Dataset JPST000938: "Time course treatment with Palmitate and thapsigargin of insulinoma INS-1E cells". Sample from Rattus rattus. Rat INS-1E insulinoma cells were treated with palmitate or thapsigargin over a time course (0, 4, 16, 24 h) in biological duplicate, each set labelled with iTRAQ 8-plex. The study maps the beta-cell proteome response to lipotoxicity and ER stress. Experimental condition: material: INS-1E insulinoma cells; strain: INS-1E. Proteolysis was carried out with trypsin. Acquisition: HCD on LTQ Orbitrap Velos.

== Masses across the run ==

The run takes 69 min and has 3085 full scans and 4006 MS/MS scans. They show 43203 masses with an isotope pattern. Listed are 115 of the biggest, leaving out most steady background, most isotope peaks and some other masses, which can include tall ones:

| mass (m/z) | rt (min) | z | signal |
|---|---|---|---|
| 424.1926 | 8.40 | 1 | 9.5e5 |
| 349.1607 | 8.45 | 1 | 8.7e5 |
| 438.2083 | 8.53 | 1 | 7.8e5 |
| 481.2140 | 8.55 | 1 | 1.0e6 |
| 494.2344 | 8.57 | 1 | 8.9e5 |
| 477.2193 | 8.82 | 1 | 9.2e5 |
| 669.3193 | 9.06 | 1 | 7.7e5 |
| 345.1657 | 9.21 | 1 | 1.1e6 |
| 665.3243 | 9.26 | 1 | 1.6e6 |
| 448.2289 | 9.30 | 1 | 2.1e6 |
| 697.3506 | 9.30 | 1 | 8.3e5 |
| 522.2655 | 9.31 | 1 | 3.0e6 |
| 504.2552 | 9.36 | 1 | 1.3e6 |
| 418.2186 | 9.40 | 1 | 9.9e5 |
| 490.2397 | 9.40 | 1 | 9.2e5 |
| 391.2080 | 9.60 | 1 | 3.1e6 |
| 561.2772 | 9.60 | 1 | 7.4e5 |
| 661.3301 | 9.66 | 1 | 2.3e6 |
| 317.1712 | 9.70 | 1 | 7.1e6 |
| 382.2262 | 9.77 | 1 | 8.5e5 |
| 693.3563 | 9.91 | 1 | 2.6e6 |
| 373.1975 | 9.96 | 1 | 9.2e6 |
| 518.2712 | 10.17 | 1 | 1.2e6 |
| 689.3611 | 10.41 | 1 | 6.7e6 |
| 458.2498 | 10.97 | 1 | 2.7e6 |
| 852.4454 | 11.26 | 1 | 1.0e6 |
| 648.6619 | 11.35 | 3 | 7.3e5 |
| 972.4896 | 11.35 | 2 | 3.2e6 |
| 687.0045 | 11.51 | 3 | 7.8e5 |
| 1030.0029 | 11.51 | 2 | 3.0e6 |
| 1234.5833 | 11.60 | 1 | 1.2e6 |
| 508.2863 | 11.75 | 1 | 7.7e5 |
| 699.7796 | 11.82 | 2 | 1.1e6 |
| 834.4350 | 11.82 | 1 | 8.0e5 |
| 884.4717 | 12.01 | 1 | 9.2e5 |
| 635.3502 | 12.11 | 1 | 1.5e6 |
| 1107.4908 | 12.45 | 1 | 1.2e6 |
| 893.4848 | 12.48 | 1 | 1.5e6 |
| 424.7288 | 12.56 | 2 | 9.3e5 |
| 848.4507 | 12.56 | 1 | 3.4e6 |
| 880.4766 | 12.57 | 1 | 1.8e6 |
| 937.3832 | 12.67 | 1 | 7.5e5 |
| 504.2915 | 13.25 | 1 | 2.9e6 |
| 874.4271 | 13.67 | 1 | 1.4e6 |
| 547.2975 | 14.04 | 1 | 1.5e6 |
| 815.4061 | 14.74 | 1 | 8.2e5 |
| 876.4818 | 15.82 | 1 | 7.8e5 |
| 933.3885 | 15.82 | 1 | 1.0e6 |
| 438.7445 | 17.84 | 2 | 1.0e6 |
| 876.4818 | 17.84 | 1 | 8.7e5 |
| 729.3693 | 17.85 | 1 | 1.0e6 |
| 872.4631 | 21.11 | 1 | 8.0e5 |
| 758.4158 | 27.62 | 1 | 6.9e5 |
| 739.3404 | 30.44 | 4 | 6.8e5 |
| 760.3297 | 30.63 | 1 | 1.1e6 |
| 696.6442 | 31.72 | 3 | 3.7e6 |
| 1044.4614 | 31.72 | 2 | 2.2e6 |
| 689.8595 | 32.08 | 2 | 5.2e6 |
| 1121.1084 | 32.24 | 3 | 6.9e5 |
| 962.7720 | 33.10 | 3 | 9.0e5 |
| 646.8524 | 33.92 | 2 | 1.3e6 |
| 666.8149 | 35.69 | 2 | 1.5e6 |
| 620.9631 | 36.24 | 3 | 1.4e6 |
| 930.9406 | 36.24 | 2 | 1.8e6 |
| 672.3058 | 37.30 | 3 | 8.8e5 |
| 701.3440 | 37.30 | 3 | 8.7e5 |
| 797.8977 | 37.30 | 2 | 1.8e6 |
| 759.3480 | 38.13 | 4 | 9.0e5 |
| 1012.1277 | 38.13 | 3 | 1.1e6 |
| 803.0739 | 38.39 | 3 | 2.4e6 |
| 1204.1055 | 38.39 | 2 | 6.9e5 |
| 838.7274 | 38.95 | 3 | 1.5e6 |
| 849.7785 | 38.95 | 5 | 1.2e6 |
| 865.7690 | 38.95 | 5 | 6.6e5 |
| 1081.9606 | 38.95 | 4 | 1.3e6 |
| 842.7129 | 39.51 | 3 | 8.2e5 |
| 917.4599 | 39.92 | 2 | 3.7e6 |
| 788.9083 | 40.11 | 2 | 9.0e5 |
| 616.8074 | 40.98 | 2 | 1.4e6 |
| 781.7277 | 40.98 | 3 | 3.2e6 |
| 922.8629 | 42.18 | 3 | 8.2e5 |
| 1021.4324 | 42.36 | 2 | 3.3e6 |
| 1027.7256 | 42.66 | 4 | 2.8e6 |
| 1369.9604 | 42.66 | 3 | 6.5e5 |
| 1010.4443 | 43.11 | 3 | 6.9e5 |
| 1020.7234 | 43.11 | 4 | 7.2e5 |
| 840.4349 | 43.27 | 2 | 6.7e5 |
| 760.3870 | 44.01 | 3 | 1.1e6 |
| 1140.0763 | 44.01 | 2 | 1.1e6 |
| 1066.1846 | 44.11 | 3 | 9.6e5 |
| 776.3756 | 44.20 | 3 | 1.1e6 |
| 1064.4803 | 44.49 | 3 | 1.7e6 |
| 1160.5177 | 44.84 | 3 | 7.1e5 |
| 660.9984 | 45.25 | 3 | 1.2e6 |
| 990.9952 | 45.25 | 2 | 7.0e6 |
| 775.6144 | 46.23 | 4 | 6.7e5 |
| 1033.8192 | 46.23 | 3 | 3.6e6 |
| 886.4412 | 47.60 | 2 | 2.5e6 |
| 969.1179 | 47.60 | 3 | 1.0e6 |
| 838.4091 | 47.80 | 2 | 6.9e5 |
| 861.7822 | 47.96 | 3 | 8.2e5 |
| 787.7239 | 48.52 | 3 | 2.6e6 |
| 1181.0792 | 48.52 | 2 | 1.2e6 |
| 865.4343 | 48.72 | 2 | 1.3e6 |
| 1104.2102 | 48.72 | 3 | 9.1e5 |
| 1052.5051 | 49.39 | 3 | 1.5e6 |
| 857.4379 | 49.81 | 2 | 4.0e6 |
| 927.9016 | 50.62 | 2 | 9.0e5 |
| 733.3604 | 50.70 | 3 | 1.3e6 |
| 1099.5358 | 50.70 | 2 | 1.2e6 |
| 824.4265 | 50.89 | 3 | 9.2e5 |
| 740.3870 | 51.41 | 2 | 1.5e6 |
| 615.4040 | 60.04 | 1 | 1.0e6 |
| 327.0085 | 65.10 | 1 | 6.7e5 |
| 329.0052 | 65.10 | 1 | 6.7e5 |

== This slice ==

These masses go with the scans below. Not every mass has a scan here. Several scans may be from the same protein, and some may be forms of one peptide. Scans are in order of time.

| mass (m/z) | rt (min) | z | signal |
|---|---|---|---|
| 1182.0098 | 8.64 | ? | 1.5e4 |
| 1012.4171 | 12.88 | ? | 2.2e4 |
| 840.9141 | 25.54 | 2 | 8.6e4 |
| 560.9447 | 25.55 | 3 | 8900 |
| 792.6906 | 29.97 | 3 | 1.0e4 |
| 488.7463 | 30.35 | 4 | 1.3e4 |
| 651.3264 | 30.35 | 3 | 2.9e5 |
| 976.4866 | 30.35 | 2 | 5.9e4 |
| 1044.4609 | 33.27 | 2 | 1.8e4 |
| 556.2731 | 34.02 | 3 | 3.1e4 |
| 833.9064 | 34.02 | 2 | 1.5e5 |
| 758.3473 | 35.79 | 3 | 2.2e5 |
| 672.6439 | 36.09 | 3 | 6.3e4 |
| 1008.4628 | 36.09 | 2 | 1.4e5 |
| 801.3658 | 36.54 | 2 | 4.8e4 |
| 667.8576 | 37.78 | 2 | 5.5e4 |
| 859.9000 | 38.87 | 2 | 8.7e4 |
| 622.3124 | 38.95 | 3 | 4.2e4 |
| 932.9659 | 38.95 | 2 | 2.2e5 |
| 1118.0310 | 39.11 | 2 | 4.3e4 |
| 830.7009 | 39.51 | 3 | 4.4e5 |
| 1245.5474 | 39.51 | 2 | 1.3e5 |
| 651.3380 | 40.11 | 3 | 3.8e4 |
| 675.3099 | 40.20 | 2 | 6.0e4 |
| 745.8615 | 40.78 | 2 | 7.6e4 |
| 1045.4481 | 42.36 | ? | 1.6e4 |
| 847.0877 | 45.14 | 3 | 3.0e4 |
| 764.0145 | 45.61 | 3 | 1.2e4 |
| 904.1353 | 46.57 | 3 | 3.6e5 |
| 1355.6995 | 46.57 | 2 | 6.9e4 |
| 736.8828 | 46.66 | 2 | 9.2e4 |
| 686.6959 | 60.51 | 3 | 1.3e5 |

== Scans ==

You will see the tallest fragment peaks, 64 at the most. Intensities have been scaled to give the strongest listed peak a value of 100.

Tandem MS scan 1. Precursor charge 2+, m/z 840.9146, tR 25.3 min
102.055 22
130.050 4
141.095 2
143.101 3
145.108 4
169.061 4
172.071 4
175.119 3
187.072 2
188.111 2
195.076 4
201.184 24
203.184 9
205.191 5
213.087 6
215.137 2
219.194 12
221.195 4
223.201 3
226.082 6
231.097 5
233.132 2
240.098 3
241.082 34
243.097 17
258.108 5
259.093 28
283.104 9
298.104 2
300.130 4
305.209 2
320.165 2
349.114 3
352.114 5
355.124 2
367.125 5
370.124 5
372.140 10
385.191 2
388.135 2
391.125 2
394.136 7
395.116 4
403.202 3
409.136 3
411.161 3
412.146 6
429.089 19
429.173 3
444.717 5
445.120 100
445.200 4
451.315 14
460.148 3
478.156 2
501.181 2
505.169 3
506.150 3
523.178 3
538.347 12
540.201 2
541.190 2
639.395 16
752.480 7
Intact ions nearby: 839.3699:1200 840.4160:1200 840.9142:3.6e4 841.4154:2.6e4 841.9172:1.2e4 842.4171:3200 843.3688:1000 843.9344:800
Possible identities:
#1 [Acetyl]-AEEEGNQEITSK[iTRAQ8plex]: very high, 99%
Source protein: Swi5-dependent recombination DNA repair protein 1 homolog (rCG_57555, A6JHR1, Rattus norvegicus)
Fragment matches: immonium E 102.055; b2 243.097; tag ion 305.209; b3 372.140; y1 451.315; b4 501.181; y2 538.347; y3 639.395; y4 752.480

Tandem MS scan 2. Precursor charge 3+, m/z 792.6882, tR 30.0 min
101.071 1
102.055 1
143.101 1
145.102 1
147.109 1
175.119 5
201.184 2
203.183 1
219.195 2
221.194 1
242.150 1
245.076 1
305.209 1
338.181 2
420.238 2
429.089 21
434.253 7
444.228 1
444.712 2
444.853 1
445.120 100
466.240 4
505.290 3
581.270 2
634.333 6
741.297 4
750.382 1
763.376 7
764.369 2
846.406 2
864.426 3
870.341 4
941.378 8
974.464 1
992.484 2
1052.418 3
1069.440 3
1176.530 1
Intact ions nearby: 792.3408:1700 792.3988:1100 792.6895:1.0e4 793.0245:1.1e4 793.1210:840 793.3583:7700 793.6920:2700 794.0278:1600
Possible identities:
#1 [iTRAQ8plex]-EAEETQN[Deamidated]SLQAEC[Carbamidomethyl]DQYR: high, 90%
Source protein: Ribosome-binding protein 1 (Rrbp1, F1M853, Rattus norvegicus)
Fragment matches: immonium Q 101.071; immonium E 102.055; y1 175.119; tag ion 305.209; y2 338.181; b1 434.253; y3 466.240; b2 505.290; y4 581.270; b3 634.333; y5 741.297; b4 763.376; b4 M+1 764.369; b5-H2O 846.406; b5 864.426; y6 870.341; y7 941.378; b6-H2O 974.464; b6 992.484; y8-NH3 1052.418; y8 1069.440; b8-H2O 1176.530

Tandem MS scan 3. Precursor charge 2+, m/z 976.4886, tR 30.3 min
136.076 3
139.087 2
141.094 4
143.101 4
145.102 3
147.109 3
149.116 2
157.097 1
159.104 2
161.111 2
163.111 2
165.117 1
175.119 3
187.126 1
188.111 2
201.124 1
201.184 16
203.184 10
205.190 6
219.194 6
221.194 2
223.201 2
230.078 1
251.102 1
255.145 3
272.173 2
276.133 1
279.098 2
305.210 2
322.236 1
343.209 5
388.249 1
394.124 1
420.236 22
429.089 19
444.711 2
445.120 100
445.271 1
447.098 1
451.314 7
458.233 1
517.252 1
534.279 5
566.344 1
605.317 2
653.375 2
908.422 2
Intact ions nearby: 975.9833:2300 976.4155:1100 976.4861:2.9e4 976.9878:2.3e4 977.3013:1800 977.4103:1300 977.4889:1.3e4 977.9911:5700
Possible identities:
#1 [iTRAQ8plex]-N[Deamidated]NASTDYDLSDK[iTRAQ8plex]: high, 95%
Source protein: Large ribosomal subunit protein uL3 (Rpl3, P21531, Rattus norvegicus)
Fragment matches: immonium Y 136.076; tag ion 305.210; b1 420.236; y1 451.314; b2-NH3 517.252; b2 534.279; y2 566.344; b3 605.317; y3 653.375; b6 908.422

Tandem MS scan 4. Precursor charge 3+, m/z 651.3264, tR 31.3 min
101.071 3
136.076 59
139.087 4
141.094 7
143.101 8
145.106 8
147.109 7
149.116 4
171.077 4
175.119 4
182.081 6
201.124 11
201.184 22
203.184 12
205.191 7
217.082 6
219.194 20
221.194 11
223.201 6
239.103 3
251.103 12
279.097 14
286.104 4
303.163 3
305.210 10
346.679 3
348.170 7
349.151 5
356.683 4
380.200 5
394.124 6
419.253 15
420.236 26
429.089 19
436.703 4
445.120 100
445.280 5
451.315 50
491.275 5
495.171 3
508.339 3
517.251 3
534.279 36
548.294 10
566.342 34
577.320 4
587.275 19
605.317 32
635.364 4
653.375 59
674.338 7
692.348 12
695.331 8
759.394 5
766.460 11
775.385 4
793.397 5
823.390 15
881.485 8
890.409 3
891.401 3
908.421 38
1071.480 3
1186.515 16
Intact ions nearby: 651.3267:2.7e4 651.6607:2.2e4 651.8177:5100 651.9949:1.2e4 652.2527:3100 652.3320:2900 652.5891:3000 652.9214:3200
The same neutral mass as scan 3, at another charge. A modification may sit on another residue here, which would move the fragments between the two sites. Shared peaks include that scan's b2, b3, b6, y1, y2 and y3.
Possible identities:
#1 [iTRAQ8plex]-NN[Deamidated]ASTDYDLSDK[iTRAQ8plex]: low, 55%
#2 [iTRAQ8plex]-N[Deamidated]NASTDYDLSDK[iTRAQ8plex]: low, 45%
Too few site-determining ions to place the modification firmly.
Source protein: Large ribosomal subunit protein uL3 (Rpl3, P21531, Rattus norvegicus)
Fragment matches under the best match: immonium Y 136.076; int(LS) 201.124; int(TD) 217.082; int(DY-CO) 251.103; int(DY) 279.097; tag ion 305.210; int(DYD) 394.124; b1 419.253; y1 451.315; int(TDYD) 495.171; b2-NH3 517.251; b2 534.279; y2 566.342; a3 577.320; b3 605.317; y3-H2O 635.364; y3 653.375; b4 692.348; y4 766.460; b5-H2O 775.385; b5 793.397; y5 881.485; b6-H2O 890.409; b6-NH3 891.401; b6 908.421; b7 1071.480; b8 1186.515

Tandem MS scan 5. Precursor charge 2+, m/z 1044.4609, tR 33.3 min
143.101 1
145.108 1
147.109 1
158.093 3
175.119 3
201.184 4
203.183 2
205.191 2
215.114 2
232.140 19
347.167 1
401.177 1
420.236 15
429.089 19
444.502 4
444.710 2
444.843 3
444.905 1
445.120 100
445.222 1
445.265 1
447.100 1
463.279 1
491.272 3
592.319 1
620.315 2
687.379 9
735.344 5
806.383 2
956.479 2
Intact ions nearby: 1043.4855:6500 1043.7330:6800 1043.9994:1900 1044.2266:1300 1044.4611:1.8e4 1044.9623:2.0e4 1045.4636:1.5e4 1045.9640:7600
Possible identities:
#1 [iTRAQ8plex]-DAEDAM[Oxidation]DAM[Oxidation]DGAVLDGR: very high, 99%
Source protein: Serine/arginine-rich splicing factor 2 (Srsf2, Q6PDU1, Rattus norvegicus)
Fragment matches: y1-NH3 158.093; y1 175.119; y2-NH3 215.114; y2 232.140; y3 347.167; b1 420.236; a2 463.279; b2 491.272; a3 592.319; b3 620.315; y7 687.379; b4 735.344; b5 806.383; y10-CH4SO 956.479

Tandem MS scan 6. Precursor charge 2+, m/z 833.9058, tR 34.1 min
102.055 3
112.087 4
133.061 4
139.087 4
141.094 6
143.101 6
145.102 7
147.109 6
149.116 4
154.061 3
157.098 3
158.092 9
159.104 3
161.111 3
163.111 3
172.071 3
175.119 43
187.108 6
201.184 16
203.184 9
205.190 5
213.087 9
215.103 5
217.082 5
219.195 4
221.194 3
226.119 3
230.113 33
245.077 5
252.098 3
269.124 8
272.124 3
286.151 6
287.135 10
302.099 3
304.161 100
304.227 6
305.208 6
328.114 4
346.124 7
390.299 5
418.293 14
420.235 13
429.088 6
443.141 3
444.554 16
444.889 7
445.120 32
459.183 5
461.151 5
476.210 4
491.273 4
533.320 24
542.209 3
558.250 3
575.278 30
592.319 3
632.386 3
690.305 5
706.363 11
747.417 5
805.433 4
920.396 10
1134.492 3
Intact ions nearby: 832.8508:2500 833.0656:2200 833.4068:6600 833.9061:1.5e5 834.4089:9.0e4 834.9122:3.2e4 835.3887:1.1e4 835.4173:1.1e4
Possible identities:
#1 [iTRAQ8plex]-IDVDTEDVGDER: very high, 99%
Source protein: Tudor and KH domain-containing protein (Tdrkh, A6K2Q7, Rattus norvegicus)
Fragment matches: immonium E 102.055; immonium R-NH3 112.087; int(VG) 157.098; y1-NH3 158.092; y1 175.119; int(DV-CO) 187.108; int(DV) 215.103; int(DT) 217.082; int(ED) 245.077; int(DVG) 272.124; y2-H2O 286.151; y2-NH3 287.135; int(GDE) 302.099; y2 304.161; tag ion 305.208; int(DTE-H2O) 328.114; int(DTE) 346.124; a1 390.299; b1 418.293; y4-NH3 459.183; int(DTED) 461.151; y4 476.210; b2 533.320; y5-NH3 558.250; y5 575.278; b3 632.386; y6 690.305; b4 747.417; y8 920.396; y10 1134.492

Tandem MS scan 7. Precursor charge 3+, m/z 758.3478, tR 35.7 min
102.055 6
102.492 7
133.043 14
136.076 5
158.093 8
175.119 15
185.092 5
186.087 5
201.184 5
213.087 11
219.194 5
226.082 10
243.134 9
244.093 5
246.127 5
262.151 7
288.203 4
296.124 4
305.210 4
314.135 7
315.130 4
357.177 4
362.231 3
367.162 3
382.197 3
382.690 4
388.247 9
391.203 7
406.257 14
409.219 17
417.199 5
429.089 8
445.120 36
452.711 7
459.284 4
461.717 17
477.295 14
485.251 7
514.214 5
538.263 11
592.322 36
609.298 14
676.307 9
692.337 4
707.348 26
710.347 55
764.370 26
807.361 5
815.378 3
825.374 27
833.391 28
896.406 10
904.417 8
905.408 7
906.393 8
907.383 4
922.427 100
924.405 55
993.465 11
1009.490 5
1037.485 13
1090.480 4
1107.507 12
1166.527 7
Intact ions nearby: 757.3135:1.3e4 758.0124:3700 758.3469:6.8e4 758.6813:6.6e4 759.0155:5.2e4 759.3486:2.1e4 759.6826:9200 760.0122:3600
Possible identities:
#1 [iTRAQ8plex]-TADDGC[Carbamidomethyl]LENAPDTAEFSR: very high, 99%
Source protein: Neuroendocrine protein 7B2 (Scg5, P27682, Rattus norvegicus)
Fragment matches: immonium E 102.055; immonium C(cam) 133.043; y1-NH3 158.093; y1 175.119; int(PD-CO) 185.092; int(NA) 186.087; int(PD) 213.087; int(EN-H2O) 226.082; int(LE) 243.134; int(EN) 244.093; y2 262.151; int(PDT-H2O) 296.124; tag ion 305.210; int(PDT) 314.135; int(ENA) 315.130; int(LEN) 357.177; y3-H2O 391.203; b1 406.257; y3 409.219; y8-H2O++ 452.711; b2-H2O 459.284; y8++ 461.717; b2 477.295; int(PDTAE) 514.214; y4 538.263; b3 592.322; y5 609.298; y6-H2O 692.337; b4 707.348; y6 710.347; b5 764.370; y7-H2O 807.361; y7 825.374; a6 896.406; y8-H2O 904.417; y8-NH3 905.408; b6-H2O 906.393; b6-H2O M+1 907.383; y8 922.427; b6 924.405; y9 993.465; a7 1009.490; b7 1037.485; y10-NH3 1090.480; y10 1107.507; b8 1166.527

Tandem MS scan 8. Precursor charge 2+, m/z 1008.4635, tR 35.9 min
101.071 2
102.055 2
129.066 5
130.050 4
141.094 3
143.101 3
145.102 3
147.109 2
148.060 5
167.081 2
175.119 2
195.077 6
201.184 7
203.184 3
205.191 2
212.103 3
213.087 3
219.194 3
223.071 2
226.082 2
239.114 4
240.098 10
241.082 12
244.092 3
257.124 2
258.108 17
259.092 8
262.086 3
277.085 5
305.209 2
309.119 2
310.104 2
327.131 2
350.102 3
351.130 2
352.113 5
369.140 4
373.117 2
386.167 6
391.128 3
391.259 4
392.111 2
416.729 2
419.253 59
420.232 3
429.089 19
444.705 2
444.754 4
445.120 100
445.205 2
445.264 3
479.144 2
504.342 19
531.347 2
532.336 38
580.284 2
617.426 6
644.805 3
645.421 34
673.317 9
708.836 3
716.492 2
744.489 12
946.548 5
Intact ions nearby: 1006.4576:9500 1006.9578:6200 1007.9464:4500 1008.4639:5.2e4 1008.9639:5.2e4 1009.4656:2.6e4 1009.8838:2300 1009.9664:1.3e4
Possible identities:
#1 [iTRAQ8plex]-NILVSDM[Oxidation]EM[Oxidation]NEQQE: high, 90%
Source protein: C-type mannose receptor 2 (Mrc2, Q4TU93, Rattus norvegicus)
Fragment matches: immonium Q 101.071; immonium E 102.055; y1-H2O 130.050; y1 148.060; int(NE-H2O) 226.082; int(NE) 244.092; int(QQ) 257.124; y2-H2O 258.108; y2-NH3 259.092; int(M[Oxidation]N) 262.086; int(M[Oxidation]E) 277.085; tag ion 305.209; int(SDM[Oxidation]) 350.102; int(EM[Oxidation]N-H2O) 373.117; y3-H2O 386.167; int(EM[Oxidation]N) 391.128; a1 391.259; int(DM[Oxidation]E) 392.111; b1 419.253; int(SDM[Oxidation]E) 479.144; a2 504.342; b2 532.336; a3 617.426; b3 645.421; a4 716.492; b4 744.489; b6 946.548

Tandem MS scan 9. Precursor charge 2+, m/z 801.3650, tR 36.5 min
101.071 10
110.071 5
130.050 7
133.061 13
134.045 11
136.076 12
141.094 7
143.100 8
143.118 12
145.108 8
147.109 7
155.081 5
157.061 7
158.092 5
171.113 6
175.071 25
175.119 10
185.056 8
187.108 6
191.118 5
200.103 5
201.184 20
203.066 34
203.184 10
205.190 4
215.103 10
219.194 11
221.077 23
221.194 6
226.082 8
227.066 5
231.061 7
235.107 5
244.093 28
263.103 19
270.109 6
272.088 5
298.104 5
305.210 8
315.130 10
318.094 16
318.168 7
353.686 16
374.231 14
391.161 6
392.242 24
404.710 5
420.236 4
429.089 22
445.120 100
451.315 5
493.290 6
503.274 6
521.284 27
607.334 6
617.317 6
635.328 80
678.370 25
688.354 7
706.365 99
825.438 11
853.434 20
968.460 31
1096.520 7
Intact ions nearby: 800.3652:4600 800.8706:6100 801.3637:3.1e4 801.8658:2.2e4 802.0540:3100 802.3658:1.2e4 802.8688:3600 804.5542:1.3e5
Possible identities:
#1 [iTRAQ8plex]-SENAFDQAVDSD: very high, 99%
Source protein: Ectonucleoside triphosphate diphosphohydrolase 3 (Entpd3, A0A0G2K5S7, Rattus norvegicus)
Fragment matches: immonium Q 101.071; y1 134.045; int(AV-CO) 143.118; int(AV) 171.113; int(VD-CO) 187.108; int(QA) 200.103; y2-H2O 203.066; int(VD) 215.103; y2 221.077; int(EN-H2O) 226.082; int(FD-CO) 235.107; int(EN) 244.093; int(FD) 263.103; tag ion 305.210; int(ENA) 315.130; y3-H2O 318.094; int(FDQ) 391.161; b1 392.242; a2 493.290; b2-H2O 503.274; b2 521.284; a3 607.334; b3-H2O 617.317; b3 635.328; a4 678.370; b4-H2O 688.354; b4 706.365; a5 825.438; b5 853.434; b6 968.460; b7 1096.520

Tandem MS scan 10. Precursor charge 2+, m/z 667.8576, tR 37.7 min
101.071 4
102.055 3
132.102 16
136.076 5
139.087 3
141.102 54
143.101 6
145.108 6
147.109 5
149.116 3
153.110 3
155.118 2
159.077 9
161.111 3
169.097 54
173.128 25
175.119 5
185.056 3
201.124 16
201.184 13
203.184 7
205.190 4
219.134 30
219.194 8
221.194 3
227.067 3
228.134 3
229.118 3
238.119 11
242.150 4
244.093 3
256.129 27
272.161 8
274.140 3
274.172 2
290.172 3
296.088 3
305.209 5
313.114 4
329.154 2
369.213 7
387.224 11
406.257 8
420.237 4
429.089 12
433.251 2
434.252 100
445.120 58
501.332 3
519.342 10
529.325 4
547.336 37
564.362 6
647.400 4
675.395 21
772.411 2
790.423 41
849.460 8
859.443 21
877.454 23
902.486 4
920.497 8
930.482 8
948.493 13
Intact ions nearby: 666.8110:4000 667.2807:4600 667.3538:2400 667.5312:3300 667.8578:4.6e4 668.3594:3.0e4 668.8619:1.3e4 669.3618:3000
Possible identities:
#1 [iTRAQ8plex]-ELQDSAPASI: very high, 99%
Source protein: Large ribosomal subunit protein mL43 (Mrpl43, D3ZXF8, Rattus norvegicus)
Fragment matches: immonium Q 101.071; immonium E 102.055; y1 132.102; int(AP-CO) 141.102; int(SA) 159.077; int(AP) 169.097; y2-H2O 201.124; y2 219.134; int(SAP-H2O) 238.119; int(LQ) 242.150; int(QD) 244.093; int(SAP) 256.129; y3-H2O 272.161; y3 290.172; tag ion 305.209; y4-H2O 369.213; y4 387.224; a1 406.257; b1 434.252; a2 519.342; b2-H2O 529.325; b2 547.336; a3 647.400; b3 675.395; b4-H2O 772.411; b4 790.423; a5 849.460; b5-H2O 859.443; b5 877.454; a6 920.497; b6-H2O 930.482; b6 948.493

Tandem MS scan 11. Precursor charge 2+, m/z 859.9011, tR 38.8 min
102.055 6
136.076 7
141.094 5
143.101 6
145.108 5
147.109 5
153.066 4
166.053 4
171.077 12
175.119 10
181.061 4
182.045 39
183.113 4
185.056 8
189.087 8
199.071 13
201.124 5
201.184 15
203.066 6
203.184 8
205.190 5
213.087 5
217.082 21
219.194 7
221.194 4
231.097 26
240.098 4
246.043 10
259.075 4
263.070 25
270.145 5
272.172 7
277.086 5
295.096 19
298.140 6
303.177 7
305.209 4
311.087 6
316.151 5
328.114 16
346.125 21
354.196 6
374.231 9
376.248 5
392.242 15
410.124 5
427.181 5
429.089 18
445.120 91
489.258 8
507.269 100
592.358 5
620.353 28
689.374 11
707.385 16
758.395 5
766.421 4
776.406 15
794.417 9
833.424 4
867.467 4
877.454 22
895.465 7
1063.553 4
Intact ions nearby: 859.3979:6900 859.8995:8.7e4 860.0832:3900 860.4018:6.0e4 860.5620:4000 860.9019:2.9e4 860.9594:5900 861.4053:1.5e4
Possible identities:
#1 [iTRAQ8plex]-SDISSTVSEVDM[Oxidation]E: very high, 99%
Source protein: Pre-rRNA-processing protein TSR1 homolog (Tsr1, D3ZEM8, Rattus norvegicus)
Fragment matches: immonium E 102.055; y2-CH4SO 231.097; y2-H2O 277.086; y2 295.096; int(DIS-H2O) 298.140; tag ion 305.209; int(DIS) 316.151; y3-CH4SO 346.125; b1 392.242; y3 410.124; b2-H2O 489.258; b2 507.269; a3 592.358; b3 620.353; b4-H2O 689.374; b4 707.385; a5 766.421; b5-H2O 776.406; b5 794.417; a6 867.467; b6-H2O 877.454; b6 895.465; b8-H2O 1063.553

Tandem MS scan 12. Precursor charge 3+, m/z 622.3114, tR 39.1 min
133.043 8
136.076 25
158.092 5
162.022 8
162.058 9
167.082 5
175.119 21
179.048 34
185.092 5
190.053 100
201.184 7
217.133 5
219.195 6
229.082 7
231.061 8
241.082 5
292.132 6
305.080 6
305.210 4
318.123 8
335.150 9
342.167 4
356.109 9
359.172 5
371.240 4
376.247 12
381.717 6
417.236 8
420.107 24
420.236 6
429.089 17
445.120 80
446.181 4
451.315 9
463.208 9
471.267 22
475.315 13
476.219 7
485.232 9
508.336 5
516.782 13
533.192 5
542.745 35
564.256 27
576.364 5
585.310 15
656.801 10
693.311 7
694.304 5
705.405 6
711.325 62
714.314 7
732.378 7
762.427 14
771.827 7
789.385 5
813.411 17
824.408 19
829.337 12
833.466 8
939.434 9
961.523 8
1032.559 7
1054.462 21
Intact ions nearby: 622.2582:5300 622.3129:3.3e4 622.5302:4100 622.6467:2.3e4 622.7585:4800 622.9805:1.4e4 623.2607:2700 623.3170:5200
Possible identities:
#1 [iTRAQ8plex]-AVTEGAQAVEEPSIC[Carbamidomethyl]: high, 90%
Source protein: NADH-ubiquinone oxidoreductase 75 kDa subunit, mitochondrial (Ndufs1, Q66HF1, Rattus norvegicus)
Fragment matches: immonium C(cam) 133.043; y1 179.048; y2 292.132; tag ion 305.210; b1 376.247; b2 475.315; y4 476.219; b3 576.364; b4 705.405; b5 762.427; b6 833.466; b7 961.523; b8 1032.559

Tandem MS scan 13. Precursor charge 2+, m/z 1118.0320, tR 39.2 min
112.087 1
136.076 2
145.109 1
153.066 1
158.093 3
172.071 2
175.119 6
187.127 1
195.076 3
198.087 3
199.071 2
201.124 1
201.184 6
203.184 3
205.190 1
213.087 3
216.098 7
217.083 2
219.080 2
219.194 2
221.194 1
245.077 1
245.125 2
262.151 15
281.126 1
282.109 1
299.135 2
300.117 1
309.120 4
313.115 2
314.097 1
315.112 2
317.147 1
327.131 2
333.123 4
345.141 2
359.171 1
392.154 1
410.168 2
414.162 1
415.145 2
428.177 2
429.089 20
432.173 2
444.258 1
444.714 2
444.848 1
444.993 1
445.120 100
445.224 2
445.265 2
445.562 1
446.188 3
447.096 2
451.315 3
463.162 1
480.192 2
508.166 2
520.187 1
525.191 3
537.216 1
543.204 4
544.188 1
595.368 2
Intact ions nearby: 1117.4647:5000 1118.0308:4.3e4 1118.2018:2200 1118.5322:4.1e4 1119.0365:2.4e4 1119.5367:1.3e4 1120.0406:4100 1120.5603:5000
Possible identities:
#1 [Acetyl]-STNTDLSLSSYDEGQGSK[iTRAQ8plex]: low, 60%
Source protein: HIG1 domain family member 1A, mitochondrial (Higd1a, Q8VH49, Rattus norvegicus), if the peptide is right
Fragment matches: immonium Y 136.076; b2-H2O 213.087; a3 317.147; b3-H2O 327.131; b3 345.141; b4-H2O 428.177; b4 446.188; y1 451.315; b5-H2O 543.204; b5-NH3 544.188; y3 595.368

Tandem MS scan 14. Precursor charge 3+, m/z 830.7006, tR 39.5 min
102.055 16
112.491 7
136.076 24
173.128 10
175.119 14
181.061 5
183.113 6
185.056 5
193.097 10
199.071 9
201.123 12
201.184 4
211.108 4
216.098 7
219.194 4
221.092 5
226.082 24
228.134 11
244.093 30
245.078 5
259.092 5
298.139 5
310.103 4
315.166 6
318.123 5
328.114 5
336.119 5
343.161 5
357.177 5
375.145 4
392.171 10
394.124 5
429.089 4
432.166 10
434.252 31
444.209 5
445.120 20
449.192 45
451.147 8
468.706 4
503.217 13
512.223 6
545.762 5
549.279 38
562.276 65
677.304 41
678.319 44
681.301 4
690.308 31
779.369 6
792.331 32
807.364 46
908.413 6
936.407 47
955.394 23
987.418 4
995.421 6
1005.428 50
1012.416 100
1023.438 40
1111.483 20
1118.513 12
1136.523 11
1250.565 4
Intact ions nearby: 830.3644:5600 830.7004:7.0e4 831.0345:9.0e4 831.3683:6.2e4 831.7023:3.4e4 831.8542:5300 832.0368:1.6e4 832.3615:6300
Possible identities:
#1 [iTRAQ8plex]-EDEEESLNEVGYDDIGGC[Carbamidomethyl]R: very high, 99%
Source protein: Transitional endoplasmic reticulum ATPase (Vcp, P46462, Rattus norvegicus)
Fragment matches: immonium E 102.055; immonium Y 136.076; int(SL-CO) 173.128; y1 175.119; int(SL-H2O) 183.113; int(GY-CO) 193.097; int(SL) 201.123; int(NE-CO) 216.098; int(GY) 221.092; int(NE-H2O) 226.082; int(LN) 228.134; int(NE) 244.093; int(DE) 245.078; int(EE) 259.092; int(SLN) 315.166; y2-NH3 318.123; int(GYD) 336.119; int(NEV) 343.161; int(LNE) 357.177; y3-NH3 375.145; y3 392.171; int(YDD) 394.124; y4-NH3 432.166; b1 434.252; int(ESLN) 444.209; y4 449.192; int(GYDD) 451.147; b2 549.279; y5 562.276; y6 677.304; b3 678.319; a4 779.369; y7 792.331; b4 807.364; a5 908.413; b5 936.407; y8 955.394; b6-H2O 1005.428; y9 1012.416; b6 1023.438; y10 1111.483; b7-H2O 1118.513; b7 1136.523; b8 1250.565

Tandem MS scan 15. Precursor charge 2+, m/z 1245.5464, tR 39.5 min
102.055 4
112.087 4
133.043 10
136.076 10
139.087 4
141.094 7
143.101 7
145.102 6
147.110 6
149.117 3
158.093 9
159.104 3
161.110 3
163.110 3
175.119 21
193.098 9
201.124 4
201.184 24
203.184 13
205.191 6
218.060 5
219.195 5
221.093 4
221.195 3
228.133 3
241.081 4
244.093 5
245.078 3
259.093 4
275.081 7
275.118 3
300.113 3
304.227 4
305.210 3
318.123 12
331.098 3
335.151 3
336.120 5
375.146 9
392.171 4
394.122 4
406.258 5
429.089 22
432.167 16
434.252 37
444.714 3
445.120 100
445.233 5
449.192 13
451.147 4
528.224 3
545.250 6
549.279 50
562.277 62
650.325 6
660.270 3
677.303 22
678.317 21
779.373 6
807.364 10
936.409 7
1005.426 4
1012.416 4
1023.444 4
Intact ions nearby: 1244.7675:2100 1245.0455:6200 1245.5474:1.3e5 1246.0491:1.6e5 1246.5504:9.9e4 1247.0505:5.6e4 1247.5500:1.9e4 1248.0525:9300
Same neutral mass as scan 14, in a different charge state and at about the same time. Shared peaks include that scan's b5, b6, y1, y3, y4, y5, y6 and y9.
Possible identities:
#1 [iTRAQ8plex]-EDEEESLNEVGYDDIGGC[Carbamidomethyl]R: very high, 99%
Source protein: Transitional endoplasmic reticulum ATPase (Vcp, P46462, Rattus norvegicus)
Fragment matches: immonium E 102.055; immonium R-NH3 112.087; immonium C(cam) 133.043; immonium Y 136.076; y1-NH3 158.093; y1 175.119; int(GY-CO) 193.098; int(SL) 201.124; int(GC[Carbamidomethyl]) 218.060; int(GY) 221.093; int(LN) 228.133; int(EE-H2O) 241.081; int(NE) 244.093; int(DE) 245.078; int(EE) 259.093; int(GGC[Carbamidomethyl]) 275.081; tag ion 305.210; y2-NH3 318.123; y2 335.151; int(GYD) 336.120; y3-NH3 375.146; y3 392.171; int(YDD) 394.122; a1 406.258; y4-NH3 432.167; b1 434.252; y4 449.192; int(GYDD) 451.147; y5-NH3 545.250; b2 549.279; y5 562.277; a3 650.325; y6-NH3 660.270; y6 677.303; a4 779.373; b4 807.364; b5 936.409; b6-H2O 1005.426; y9 1012.416; b6 1023.444

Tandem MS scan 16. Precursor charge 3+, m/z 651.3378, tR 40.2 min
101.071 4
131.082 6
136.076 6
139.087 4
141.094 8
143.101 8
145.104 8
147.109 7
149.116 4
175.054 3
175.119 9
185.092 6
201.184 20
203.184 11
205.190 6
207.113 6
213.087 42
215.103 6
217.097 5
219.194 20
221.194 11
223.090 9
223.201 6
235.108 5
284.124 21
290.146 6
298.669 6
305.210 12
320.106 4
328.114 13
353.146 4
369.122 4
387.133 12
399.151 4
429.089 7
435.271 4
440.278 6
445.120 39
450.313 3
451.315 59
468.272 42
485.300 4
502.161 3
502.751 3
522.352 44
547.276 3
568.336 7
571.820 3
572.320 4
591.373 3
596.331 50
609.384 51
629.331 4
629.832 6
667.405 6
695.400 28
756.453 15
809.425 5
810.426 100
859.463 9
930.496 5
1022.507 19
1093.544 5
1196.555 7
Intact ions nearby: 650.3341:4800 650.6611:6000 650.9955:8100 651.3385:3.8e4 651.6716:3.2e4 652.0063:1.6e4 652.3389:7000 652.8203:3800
Possible identities:
#1 [iTRAQ8plex]-YQVDPDACFSAK[iTRAQ8plex]: very high, 99%
Source protein: Non-selective voltage-gated ion channel VDAC1 (Vdac1, Q9Z2L0, Rattus norvegicus)
Fragment matches: immonium Q 101.071; immonium Y 136.076; int(AC) 175.054; int(DP-CO) 185.092; int(FS-CO) 207.113; int(DP) 213.087; int(VD) 215.103; int(FS-H2O) 217.097; int(FS) 235.108; int(PDA) 284.124; tag ion 305.210; int(DPD) 328.114; int(PDAC) 387.133; int(DPDA) 399.151; a1 440.278; y1 451.315; b1 468.272; y2 522.352; a2 568.336; y3-H2O 591.373; b2 596.331; y3 609.384; a3 667.405; b3 695.400; y4 756.453; b4 810.426; y5 859.463; y6 930.496; b6 1022.507; b7 1093.544; b8 1196.555

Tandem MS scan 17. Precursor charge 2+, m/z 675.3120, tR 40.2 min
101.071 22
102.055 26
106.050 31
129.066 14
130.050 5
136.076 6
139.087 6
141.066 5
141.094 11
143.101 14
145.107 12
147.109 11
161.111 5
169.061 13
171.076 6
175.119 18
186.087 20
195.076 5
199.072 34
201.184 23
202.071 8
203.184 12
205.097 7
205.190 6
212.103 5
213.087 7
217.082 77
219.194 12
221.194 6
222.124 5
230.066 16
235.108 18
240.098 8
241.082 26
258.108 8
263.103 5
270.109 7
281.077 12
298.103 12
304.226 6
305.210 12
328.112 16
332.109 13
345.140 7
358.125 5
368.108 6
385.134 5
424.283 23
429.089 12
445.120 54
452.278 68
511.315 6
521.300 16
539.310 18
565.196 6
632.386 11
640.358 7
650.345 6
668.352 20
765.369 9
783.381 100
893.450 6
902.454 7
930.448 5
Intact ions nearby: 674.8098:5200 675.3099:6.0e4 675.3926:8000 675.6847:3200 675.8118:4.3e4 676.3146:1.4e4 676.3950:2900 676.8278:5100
Possible identities:
#1 [iTRAQ8plex]-FSEDFGQES: very high, 99%
Source protein: Vacuolar protein sorting-associated protein 4A (Vps4a, Q793F9, Rattus norvegicus)
Fragment matches: immonium Q 101.071; immonium E 102.055; y1 106.050; y2-H2O 217.082; tag ion 305.210; int(SED) 332.109; y3-H2O 345.140; a1 424.283; b1 452.278; a2 511.315; b2-H2O 521.300; b2 539.310; a3 640.358; b3-H2O 650.345; b3 668.352; b4-H2O 765.369; b4 783.381; a5 902.454; b5 930.448

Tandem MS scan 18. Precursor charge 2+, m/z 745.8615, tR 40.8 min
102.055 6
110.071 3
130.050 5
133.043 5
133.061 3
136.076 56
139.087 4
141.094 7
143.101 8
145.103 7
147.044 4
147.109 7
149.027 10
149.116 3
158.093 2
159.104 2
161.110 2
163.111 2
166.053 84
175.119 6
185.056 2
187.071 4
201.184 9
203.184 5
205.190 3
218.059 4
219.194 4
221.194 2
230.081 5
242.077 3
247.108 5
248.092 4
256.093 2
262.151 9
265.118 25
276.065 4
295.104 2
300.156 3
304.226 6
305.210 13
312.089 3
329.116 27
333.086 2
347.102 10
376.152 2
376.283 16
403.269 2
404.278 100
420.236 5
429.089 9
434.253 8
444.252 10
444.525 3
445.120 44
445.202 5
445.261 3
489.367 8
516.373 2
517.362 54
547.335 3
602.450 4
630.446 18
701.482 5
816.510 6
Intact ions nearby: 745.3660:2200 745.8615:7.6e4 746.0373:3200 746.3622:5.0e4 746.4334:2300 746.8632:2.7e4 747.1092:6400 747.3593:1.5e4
Possible identities:
#1 [iTRAQ8plex]-VIIADC[Carbamidomethyl]GEYM[Oxidation]: very high, 99%
Source protein: Peptidyl-prolyl cis-trans isomerase E (Ppie, A0ABK0M019, Rattus norvegicus)
Fragment matches: immonium E 102.055; immonium C(cam) 133.043; immonium Y 136.076; y1 166.053; int(AD) 187.071; int(C[Carbamidomethyl]G) 218.059; y2-CH4SO 265.118; int(DC[Carbamidomethyl]) 276.065; int(IAD) 300.156; tag ion 305.210; y2 329.116; int(DC[Carbamidomethyl]G) 333.086; int(ADC[Carbamidomethyl]) 347.102; a1 376.283; b1 404.278; a2 489.367; b2 517.362; a3 602.450; b3 630.446; b4 701.482; b5 816.510

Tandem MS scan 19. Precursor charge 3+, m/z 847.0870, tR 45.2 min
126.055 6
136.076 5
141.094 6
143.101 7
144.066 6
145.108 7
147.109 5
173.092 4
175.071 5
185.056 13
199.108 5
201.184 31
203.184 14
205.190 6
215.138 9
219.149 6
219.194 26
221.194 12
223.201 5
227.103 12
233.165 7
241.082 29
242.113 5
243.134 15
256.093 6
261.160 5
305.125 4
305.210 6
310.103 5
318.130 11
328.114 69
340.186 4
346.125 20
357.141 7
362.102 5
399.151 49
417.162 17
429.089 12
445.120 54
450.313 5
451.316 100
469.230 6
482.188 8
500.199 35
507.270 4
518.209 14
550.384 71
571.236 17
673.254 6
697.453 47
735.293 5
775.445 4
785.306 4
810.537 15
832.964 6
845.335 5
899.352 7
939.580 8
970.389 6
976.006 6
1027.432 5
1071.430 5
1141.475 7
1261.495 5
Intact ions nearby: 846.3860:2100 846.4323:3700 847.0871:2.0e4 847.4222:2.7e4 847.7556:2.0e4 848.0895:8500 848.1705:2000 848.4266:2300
Possible identities:
#1 [Acetyl]-TDSATANGDDRDPEIELFVK[iTRAQ8plex]: very high, 99%
Source protein: Chloride intracellular channel protein 5 (Clic5, Q9EPT8, Rattus norvegicus)
Fragment matches: b1 144.066; int(AT) 173.092; int(PE-CO) 199.108; int(EI-CO) 215.138; int(PE) 227.103; int(LF-CO) 233.165; b2-H2O 241.082; int(EI) 243.134; int(LF) 261.160; tag ion 305.210; a3 318.130; b3-H2O 328.114; int(PEI) 340.186; b3 346.125; b4-H2O 399.151; b4 417.162; y1 451.316; int(PEIE) 469.230; b5-H2O 500.199; b5 518.209; y2 550.384; b6-H2O 571.236; y3 697.453; b14-H2O++ 735.293; y10++ 775.445; y4 810.537; y11++ 832.964; y5 939.580; y14++ 976.006; b12 1261.495

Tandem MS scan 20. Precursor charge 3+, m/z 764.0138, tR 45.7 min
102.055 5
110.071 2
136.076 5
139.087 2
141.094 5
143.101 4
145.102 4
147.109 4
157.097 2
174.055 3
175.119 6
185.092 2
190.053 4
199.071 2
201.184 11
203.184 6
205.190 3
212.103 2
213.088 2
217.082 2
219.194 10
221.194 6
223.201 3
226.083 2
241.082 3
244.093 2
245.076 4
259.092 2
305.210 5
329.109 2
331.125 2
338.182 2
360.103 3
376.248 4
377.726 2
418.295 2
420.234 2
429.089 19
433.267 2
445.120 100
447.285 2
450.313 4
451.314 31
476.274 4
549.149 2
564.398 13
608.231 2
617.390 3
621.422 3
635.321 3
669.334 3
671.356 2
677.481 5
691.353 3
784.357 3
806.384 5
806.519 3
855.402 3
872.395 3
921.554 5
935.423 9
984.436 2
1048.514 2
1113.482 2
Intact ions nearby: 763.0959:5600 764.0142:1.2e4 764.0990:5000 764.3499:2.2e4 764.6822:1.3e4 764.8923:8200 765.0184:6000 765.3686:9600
Possible identities:
#1 [iTRAQ8plex]-AAEDDELEEEADW[Dioxidation]IYR: low, 40%
Source protein: SPT6 homolog, histone chaperone and transcription elongation factor (Supt6h, F1LR36, Rattus norvegicus), if the peptide is right
Fragment matches: immonium E 102.055; immonium Y 136.076; y1 175.119; tag ion 305.210; y2 338.182; b1 376.248; b2 447.285; y4 669.334; b4 691.353; y5 784.357; b5 806.384; y6 855.402; b6 935.423; y7 984.436; b7 1048.514; y8 1113.482

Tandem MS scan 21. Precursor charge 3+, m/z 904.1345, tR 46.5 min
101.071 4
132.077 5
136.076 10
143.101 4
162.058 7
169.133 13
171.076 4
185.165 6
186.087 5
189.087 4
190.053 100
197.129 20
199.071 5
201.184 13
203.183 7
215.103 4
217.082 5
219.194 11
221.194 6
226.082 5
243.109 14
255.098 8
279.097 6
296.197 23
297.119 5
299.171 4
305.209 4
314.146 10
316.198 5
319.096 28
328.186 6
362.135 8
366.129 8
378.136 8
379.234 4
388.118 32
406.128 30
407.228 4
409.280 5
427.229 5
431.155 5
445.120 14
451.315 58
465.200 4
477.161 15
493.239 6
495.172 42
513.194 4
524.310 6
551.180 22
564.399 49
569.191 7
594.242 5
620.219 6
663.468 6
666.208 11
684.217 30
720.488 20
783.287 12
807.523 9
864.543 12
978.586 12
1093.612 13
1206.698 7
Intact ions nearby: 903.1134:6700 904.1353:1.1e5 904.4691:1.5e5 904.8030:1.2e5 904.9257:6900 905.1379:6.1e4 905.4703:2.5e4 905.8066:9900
Possible identities:
#1 [Acetyl]-M[Oxidation]ESYDVIANQPVVIDNGSGVIK[iTRAQ8plex]: very high, 99%
Source protein: Alpha-centractin (Actr1a, P85515, Rattus norvegicus)
Fragment matches: immonium Q 101.071; immonium Y 136.076; a1 162.058; int(PV-CO) 169.133; int(AN) 186.087; int(ES-CO) 189.087; b1 190.053; int(PV) 197.129; int(ES-H2O) 199.071; int(DV) 215.103; int(ES) 217.082; int(NQ) 243.109; b2-CH4SO 255.098; int(YD) 279.097; int(PVV) 296.197; int(IAN) 299.171; tag ion 305.209; int(ANQ) 314.146; b2 319.096; int(DVI) 328.186; int(SYD) 366.129; a3 378.136; b3-H2O 388.118; b3 406.128; int(PVVI) 409.280; int(IANQ) 427.229; y1 451.315; int(SYDV) 465.200; int(ESYD) 495.172; int(PVVID) 524.310; b4-H2O 551.180; y2 564.399; b4 569.191; b5-CH4SO 620.219; y3 663.468; b5-H2O 666.208; b5 684.217; y4 720.488; b6 783.287; y5 807.523; y6 864.543; y7 978.586; y8 1093.612; y9 1206.698

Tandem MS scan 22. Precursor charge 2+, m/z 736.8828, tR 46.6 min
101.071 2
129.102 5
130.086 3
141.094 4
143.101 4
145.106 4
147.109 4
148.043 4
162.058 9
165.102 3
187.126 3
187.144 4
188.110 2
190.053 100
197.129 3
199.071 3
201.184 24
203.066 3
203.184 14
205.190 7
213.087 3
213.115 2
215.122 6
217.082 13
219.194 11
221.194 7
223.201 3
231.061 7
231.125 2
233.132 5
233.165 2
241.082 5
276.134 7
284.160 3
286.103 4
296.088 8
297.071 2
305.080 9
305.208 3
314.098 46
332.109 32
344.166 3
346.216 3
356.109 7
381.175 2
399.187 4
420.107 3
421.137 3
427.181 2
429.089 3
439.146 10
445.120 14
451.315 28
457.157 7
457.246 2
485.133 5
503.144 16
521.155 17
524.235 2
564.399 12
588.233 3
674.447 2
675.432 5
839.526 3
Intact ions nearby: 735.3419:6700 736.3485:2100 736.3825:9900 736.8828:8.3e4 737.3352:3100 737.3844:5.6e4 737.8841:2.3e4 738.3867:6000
Possible identities:
#1 [Acetyl]-M[Oxidation]DDTLFQLK[iTRAQ8plex]: very high, 99%
Source protein: Procollagen (Type III) N-endopeptidase (Predicted), isoform CRA_b (Pcoln3_predicted, A6IZW3, Rattus norvegicus)
Fragment matches: immonium Q 101.071; a1 162.058; b1 190.053; b2-CH4SO 241.082; b2 305.080; tag ion 305.208; int(DDT-H2O) 314.098; int(DDT) 332.109; b3-CH4SO 356.109; b3 420.107; y1 451.315; b4-CH4SO 457.157; b4-H2O 503.144; b4 521.155; y2 564.399; y3-H2O 674.447; y3-NH3 675.432; y4 839.526

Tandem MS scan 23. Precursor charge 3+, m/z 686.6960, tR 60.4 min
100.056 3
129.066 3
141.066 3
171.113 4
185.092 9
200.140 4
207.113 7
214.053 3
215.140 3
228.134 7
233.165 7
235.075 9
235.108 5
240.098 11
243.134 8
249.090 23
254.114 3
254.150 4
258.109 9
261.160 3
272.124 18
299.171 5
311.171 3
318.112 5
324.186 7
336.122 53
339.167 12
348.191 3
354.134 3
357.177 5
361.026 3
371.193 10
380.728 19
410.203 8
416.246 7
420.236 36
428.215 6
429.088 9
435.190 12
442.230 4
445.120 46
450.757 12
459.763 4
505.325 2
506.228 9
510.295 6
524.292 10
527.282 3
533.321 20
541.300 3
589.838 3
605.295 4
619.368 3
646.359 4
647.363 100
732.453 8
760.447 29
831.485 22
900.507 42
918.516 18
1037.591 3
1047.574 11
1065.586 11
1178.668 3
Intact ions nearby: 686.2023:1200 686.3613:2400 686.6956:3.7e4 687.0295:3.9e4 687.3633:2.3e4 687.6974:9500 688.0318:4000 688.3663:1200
Possible identities:
#1 [iTRAQ8plex]-DINLASFIEQVAVSM[Oxidation]T: very high, 99%
Source protein: Pterin-4-alpha-carbinolamine dehydratase (Pcbd1, P61459, Rattus norvegicus)
Fragment matches: int(VA) 171.113; int(IN-CO) 200.140; int(SF-CO) 207.113; int(IE-CO) 215.140; int(IN) 228.134; int(FI-CO) 233.165; int(SM[Oxidation]) 235.075; int(SF) 235.108; int(EQ-H2O) 240.098; int(IE) 243.134; y2-H2O 249.090; int(EQ) 258.109; int(FI) 261.160; int(NLA) 299.171; y3-H2O 336.122; int(EQV-H2O) 339.167; int(SFI) 348.191; y3 354.134; int(EQV) 357.177; int(IEQ) 371.193; b1 420.236; int(EQVA) 428.215; y4-H2O 435.190; a2 505.325; y5-H2O 506.228; b2 533.321; y6-H2O 605.295; a3 619.368; b3 647.363; a4 732.453; b4 760.447; b5 831.485; b6-H2O 900.507; b6 918.516; a7 1037.591; b7-H2O 1047.574; b7 1065.586; b8 1178.668

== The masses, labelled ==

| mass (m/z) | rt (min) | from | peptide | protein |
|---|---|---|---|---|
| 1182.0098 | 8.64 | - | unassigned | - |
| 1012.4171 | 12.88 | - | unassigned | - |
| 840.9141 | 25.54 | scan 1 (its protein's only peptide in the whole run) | [Acetyl]-AEEEGNQEITSK[iTRAQ8plex] | Swi5-dependent recombination DNA repair protein 1 homolog (A6JHR1) (rests on one peptide) |
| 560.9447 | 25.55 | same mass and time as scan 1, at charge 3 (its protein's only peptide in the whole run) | [Acetyl]-AEEEGNQEITSK[iTRAQ8plex] | Swi5-dependent recombination DNA repair protein 1 homolog (A6JHR1) (rests on one peptide) |
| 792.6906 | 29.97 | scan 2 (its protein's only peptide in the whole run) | [iTRAQ8plex]-EAEETQN[Deamidated]SLQAEC[Carbamidomethyl]DQYR | Rrbp1 (rests on one peptide) |
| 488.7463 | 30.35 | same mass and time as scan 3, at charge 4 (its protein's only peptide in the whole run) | [iTRAQ8plex]-N[Deamidated]NASTDYDLSDK[iTRAQ8plex] | Rpl3 (rests on one peptide) |
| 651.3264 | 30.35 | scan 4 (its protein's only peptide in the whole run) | [iTRAQ8plex]-NN[Deamidated]ASTDYDLSDK[iTRAQ8plex] (site uncertain) | Rpl3 (rests on one peptide) |
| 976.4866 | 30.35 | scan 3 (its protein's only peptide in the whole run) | [iTRAQ8plex]-N[Deamidated]NASTDYDLSDK[iTRAQ8plex] | Rpl3 (rests on one peptide) |
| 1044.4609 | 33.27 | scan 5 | [iTRAQ8plex]-DAEDAM[Oxidation]DAM[Oxidation]DGAVLDGR | Srsf2 |
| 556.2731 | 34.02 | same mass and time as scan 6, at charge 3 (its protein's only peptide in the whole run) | [iTRAQ8plex]-IDVDTEDVGDER | Tdrkh (rests on one peptide) |
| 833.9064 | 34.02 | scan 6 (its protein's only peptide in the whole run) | [iTRAQ8plex]-IDVDTEDVGDER | Tdrkh (rests on one peptide) |
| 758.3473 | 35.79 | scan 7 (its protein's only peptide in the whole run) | [iTRAQ8plex]-TADDGC[Carbamidomethyl]LENAPDTAEFSR | Scg5 (rests on one peptide) |
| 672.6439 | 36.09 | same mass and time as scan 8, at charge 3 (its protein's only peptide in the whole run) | [iTRAQ8plex]-NILVSDM[Oxidation]EM[Oxidation]NEQQE | Mrc2 (rests on one peptide) |
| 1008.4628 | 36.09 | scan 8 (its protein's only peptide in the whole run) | [iTRAQ8plex]-NILVSDM[Oxidation]EM[Oxidation]NEQQE | Mrc2 (rests on one peptide) |
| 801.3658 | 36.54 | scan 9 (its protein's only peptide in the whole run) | [iTRAQ8plex]-SENAFDQAVDSD | Entpd3 (rests on one peptide) |
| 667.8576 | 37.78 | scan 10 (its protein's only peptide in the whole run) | [iTRAQ8plex]-ELQDSAPASI | Mrpl43 (rests on one peptide) |
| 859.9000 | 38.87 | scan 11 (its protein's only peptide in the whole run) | [iTRAQ8plex]-SDISSTVSEVDM[Oxidation]E | Tsr1 (rests on one peptide) |
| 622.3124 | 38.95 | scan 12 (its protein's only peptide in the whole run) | [iTRAQ8plex]-AVTEGAQAVEEPSIC[Carbamidomethyl] | Ndufs1 (rests on one peptide) |
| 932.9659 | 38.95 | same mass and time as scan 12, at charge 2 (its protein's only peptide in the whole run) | [iTRAQ8plex]-AVTEGAQAVEEPSIC[Carbamidomethyl] | Ndufs1 (rests on one peptide) |
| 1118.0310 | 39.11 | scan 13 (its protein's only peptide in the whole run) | [Acetyl]-STNTDLSLSSYDEGQGSK[iTRAQ8plex] (uncertain) | Higd1a, if the peptide is right (rests on one peptide) |
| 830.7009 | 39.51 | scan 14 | [iTRAQ8plex]-EDEEESLNEVGYDDIGGC[Carbamidomethyl]R | Vcp |
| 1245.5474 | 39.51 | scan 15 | [iTRAQ8plex]-EDEEESLNEVGYDDIGGC[Carbamidomethyl]R | Vcp |
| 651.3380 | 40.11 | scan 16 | [iTRAQ8plex]-YQVDPDACFSAK[iTRAQ8plex] | Vdac1 |
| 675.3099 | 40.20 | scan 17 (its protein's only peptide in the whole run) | [iTRAQ8plex]-FSEDFGQES | Vps4a (rests on one peptide) |
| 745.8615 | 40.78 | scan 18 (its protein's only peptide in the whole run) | [iTRAQ8plex]-VIIADC[Carbamidomethyl]GEYM[Oxidation] | Ppie (rests on one peptide) |
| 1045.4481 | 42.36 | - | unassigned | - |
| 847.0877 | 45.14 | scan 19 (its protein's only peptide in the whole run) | [Acetyl]-TDSATANGDDRDPEIELFVK[iTRAQ8plex] | Clic5 (rests on one peptide) |
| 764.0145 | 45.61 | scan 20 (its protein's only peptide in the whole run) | [iTRAQ8plex]-AAEDDELEEEADW[Dioxidation]IYR (only a guess) | Supt6h, if the peptide is right (rests on one peptide) |
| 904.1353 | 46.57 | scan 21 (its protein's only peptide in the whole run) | [Acetyl]-M[Oxidation]ESYDVIANQPVVIDNGSGVIK[iTRAQ8plex] | Actr1a (rests on one peptide) |
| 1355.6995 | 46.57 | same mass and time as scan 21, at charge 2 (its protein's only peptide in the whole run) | [Acetyl]-M[Oxidation]ESYDVIANQPVVIDNGSGVIK[iTRAQ8plex] | Actr1a (rests on one peptide) |
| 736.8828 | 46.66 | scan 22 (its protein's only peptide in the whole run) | [Acetyl]-M[Oxidation]DDTLFQLK[iTRAQ8plex] | Procollagen (Type III) N-endopeptidase (Predicted), isoform CRA_b (A6IZW3) (rests on one peptide) |
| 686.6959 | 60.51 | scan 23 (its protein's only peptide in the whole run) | [iTRAQ8plex]-DINLASFIEQVAVSM[Oxidation]T | Pcbd1 (rests on one peptide) |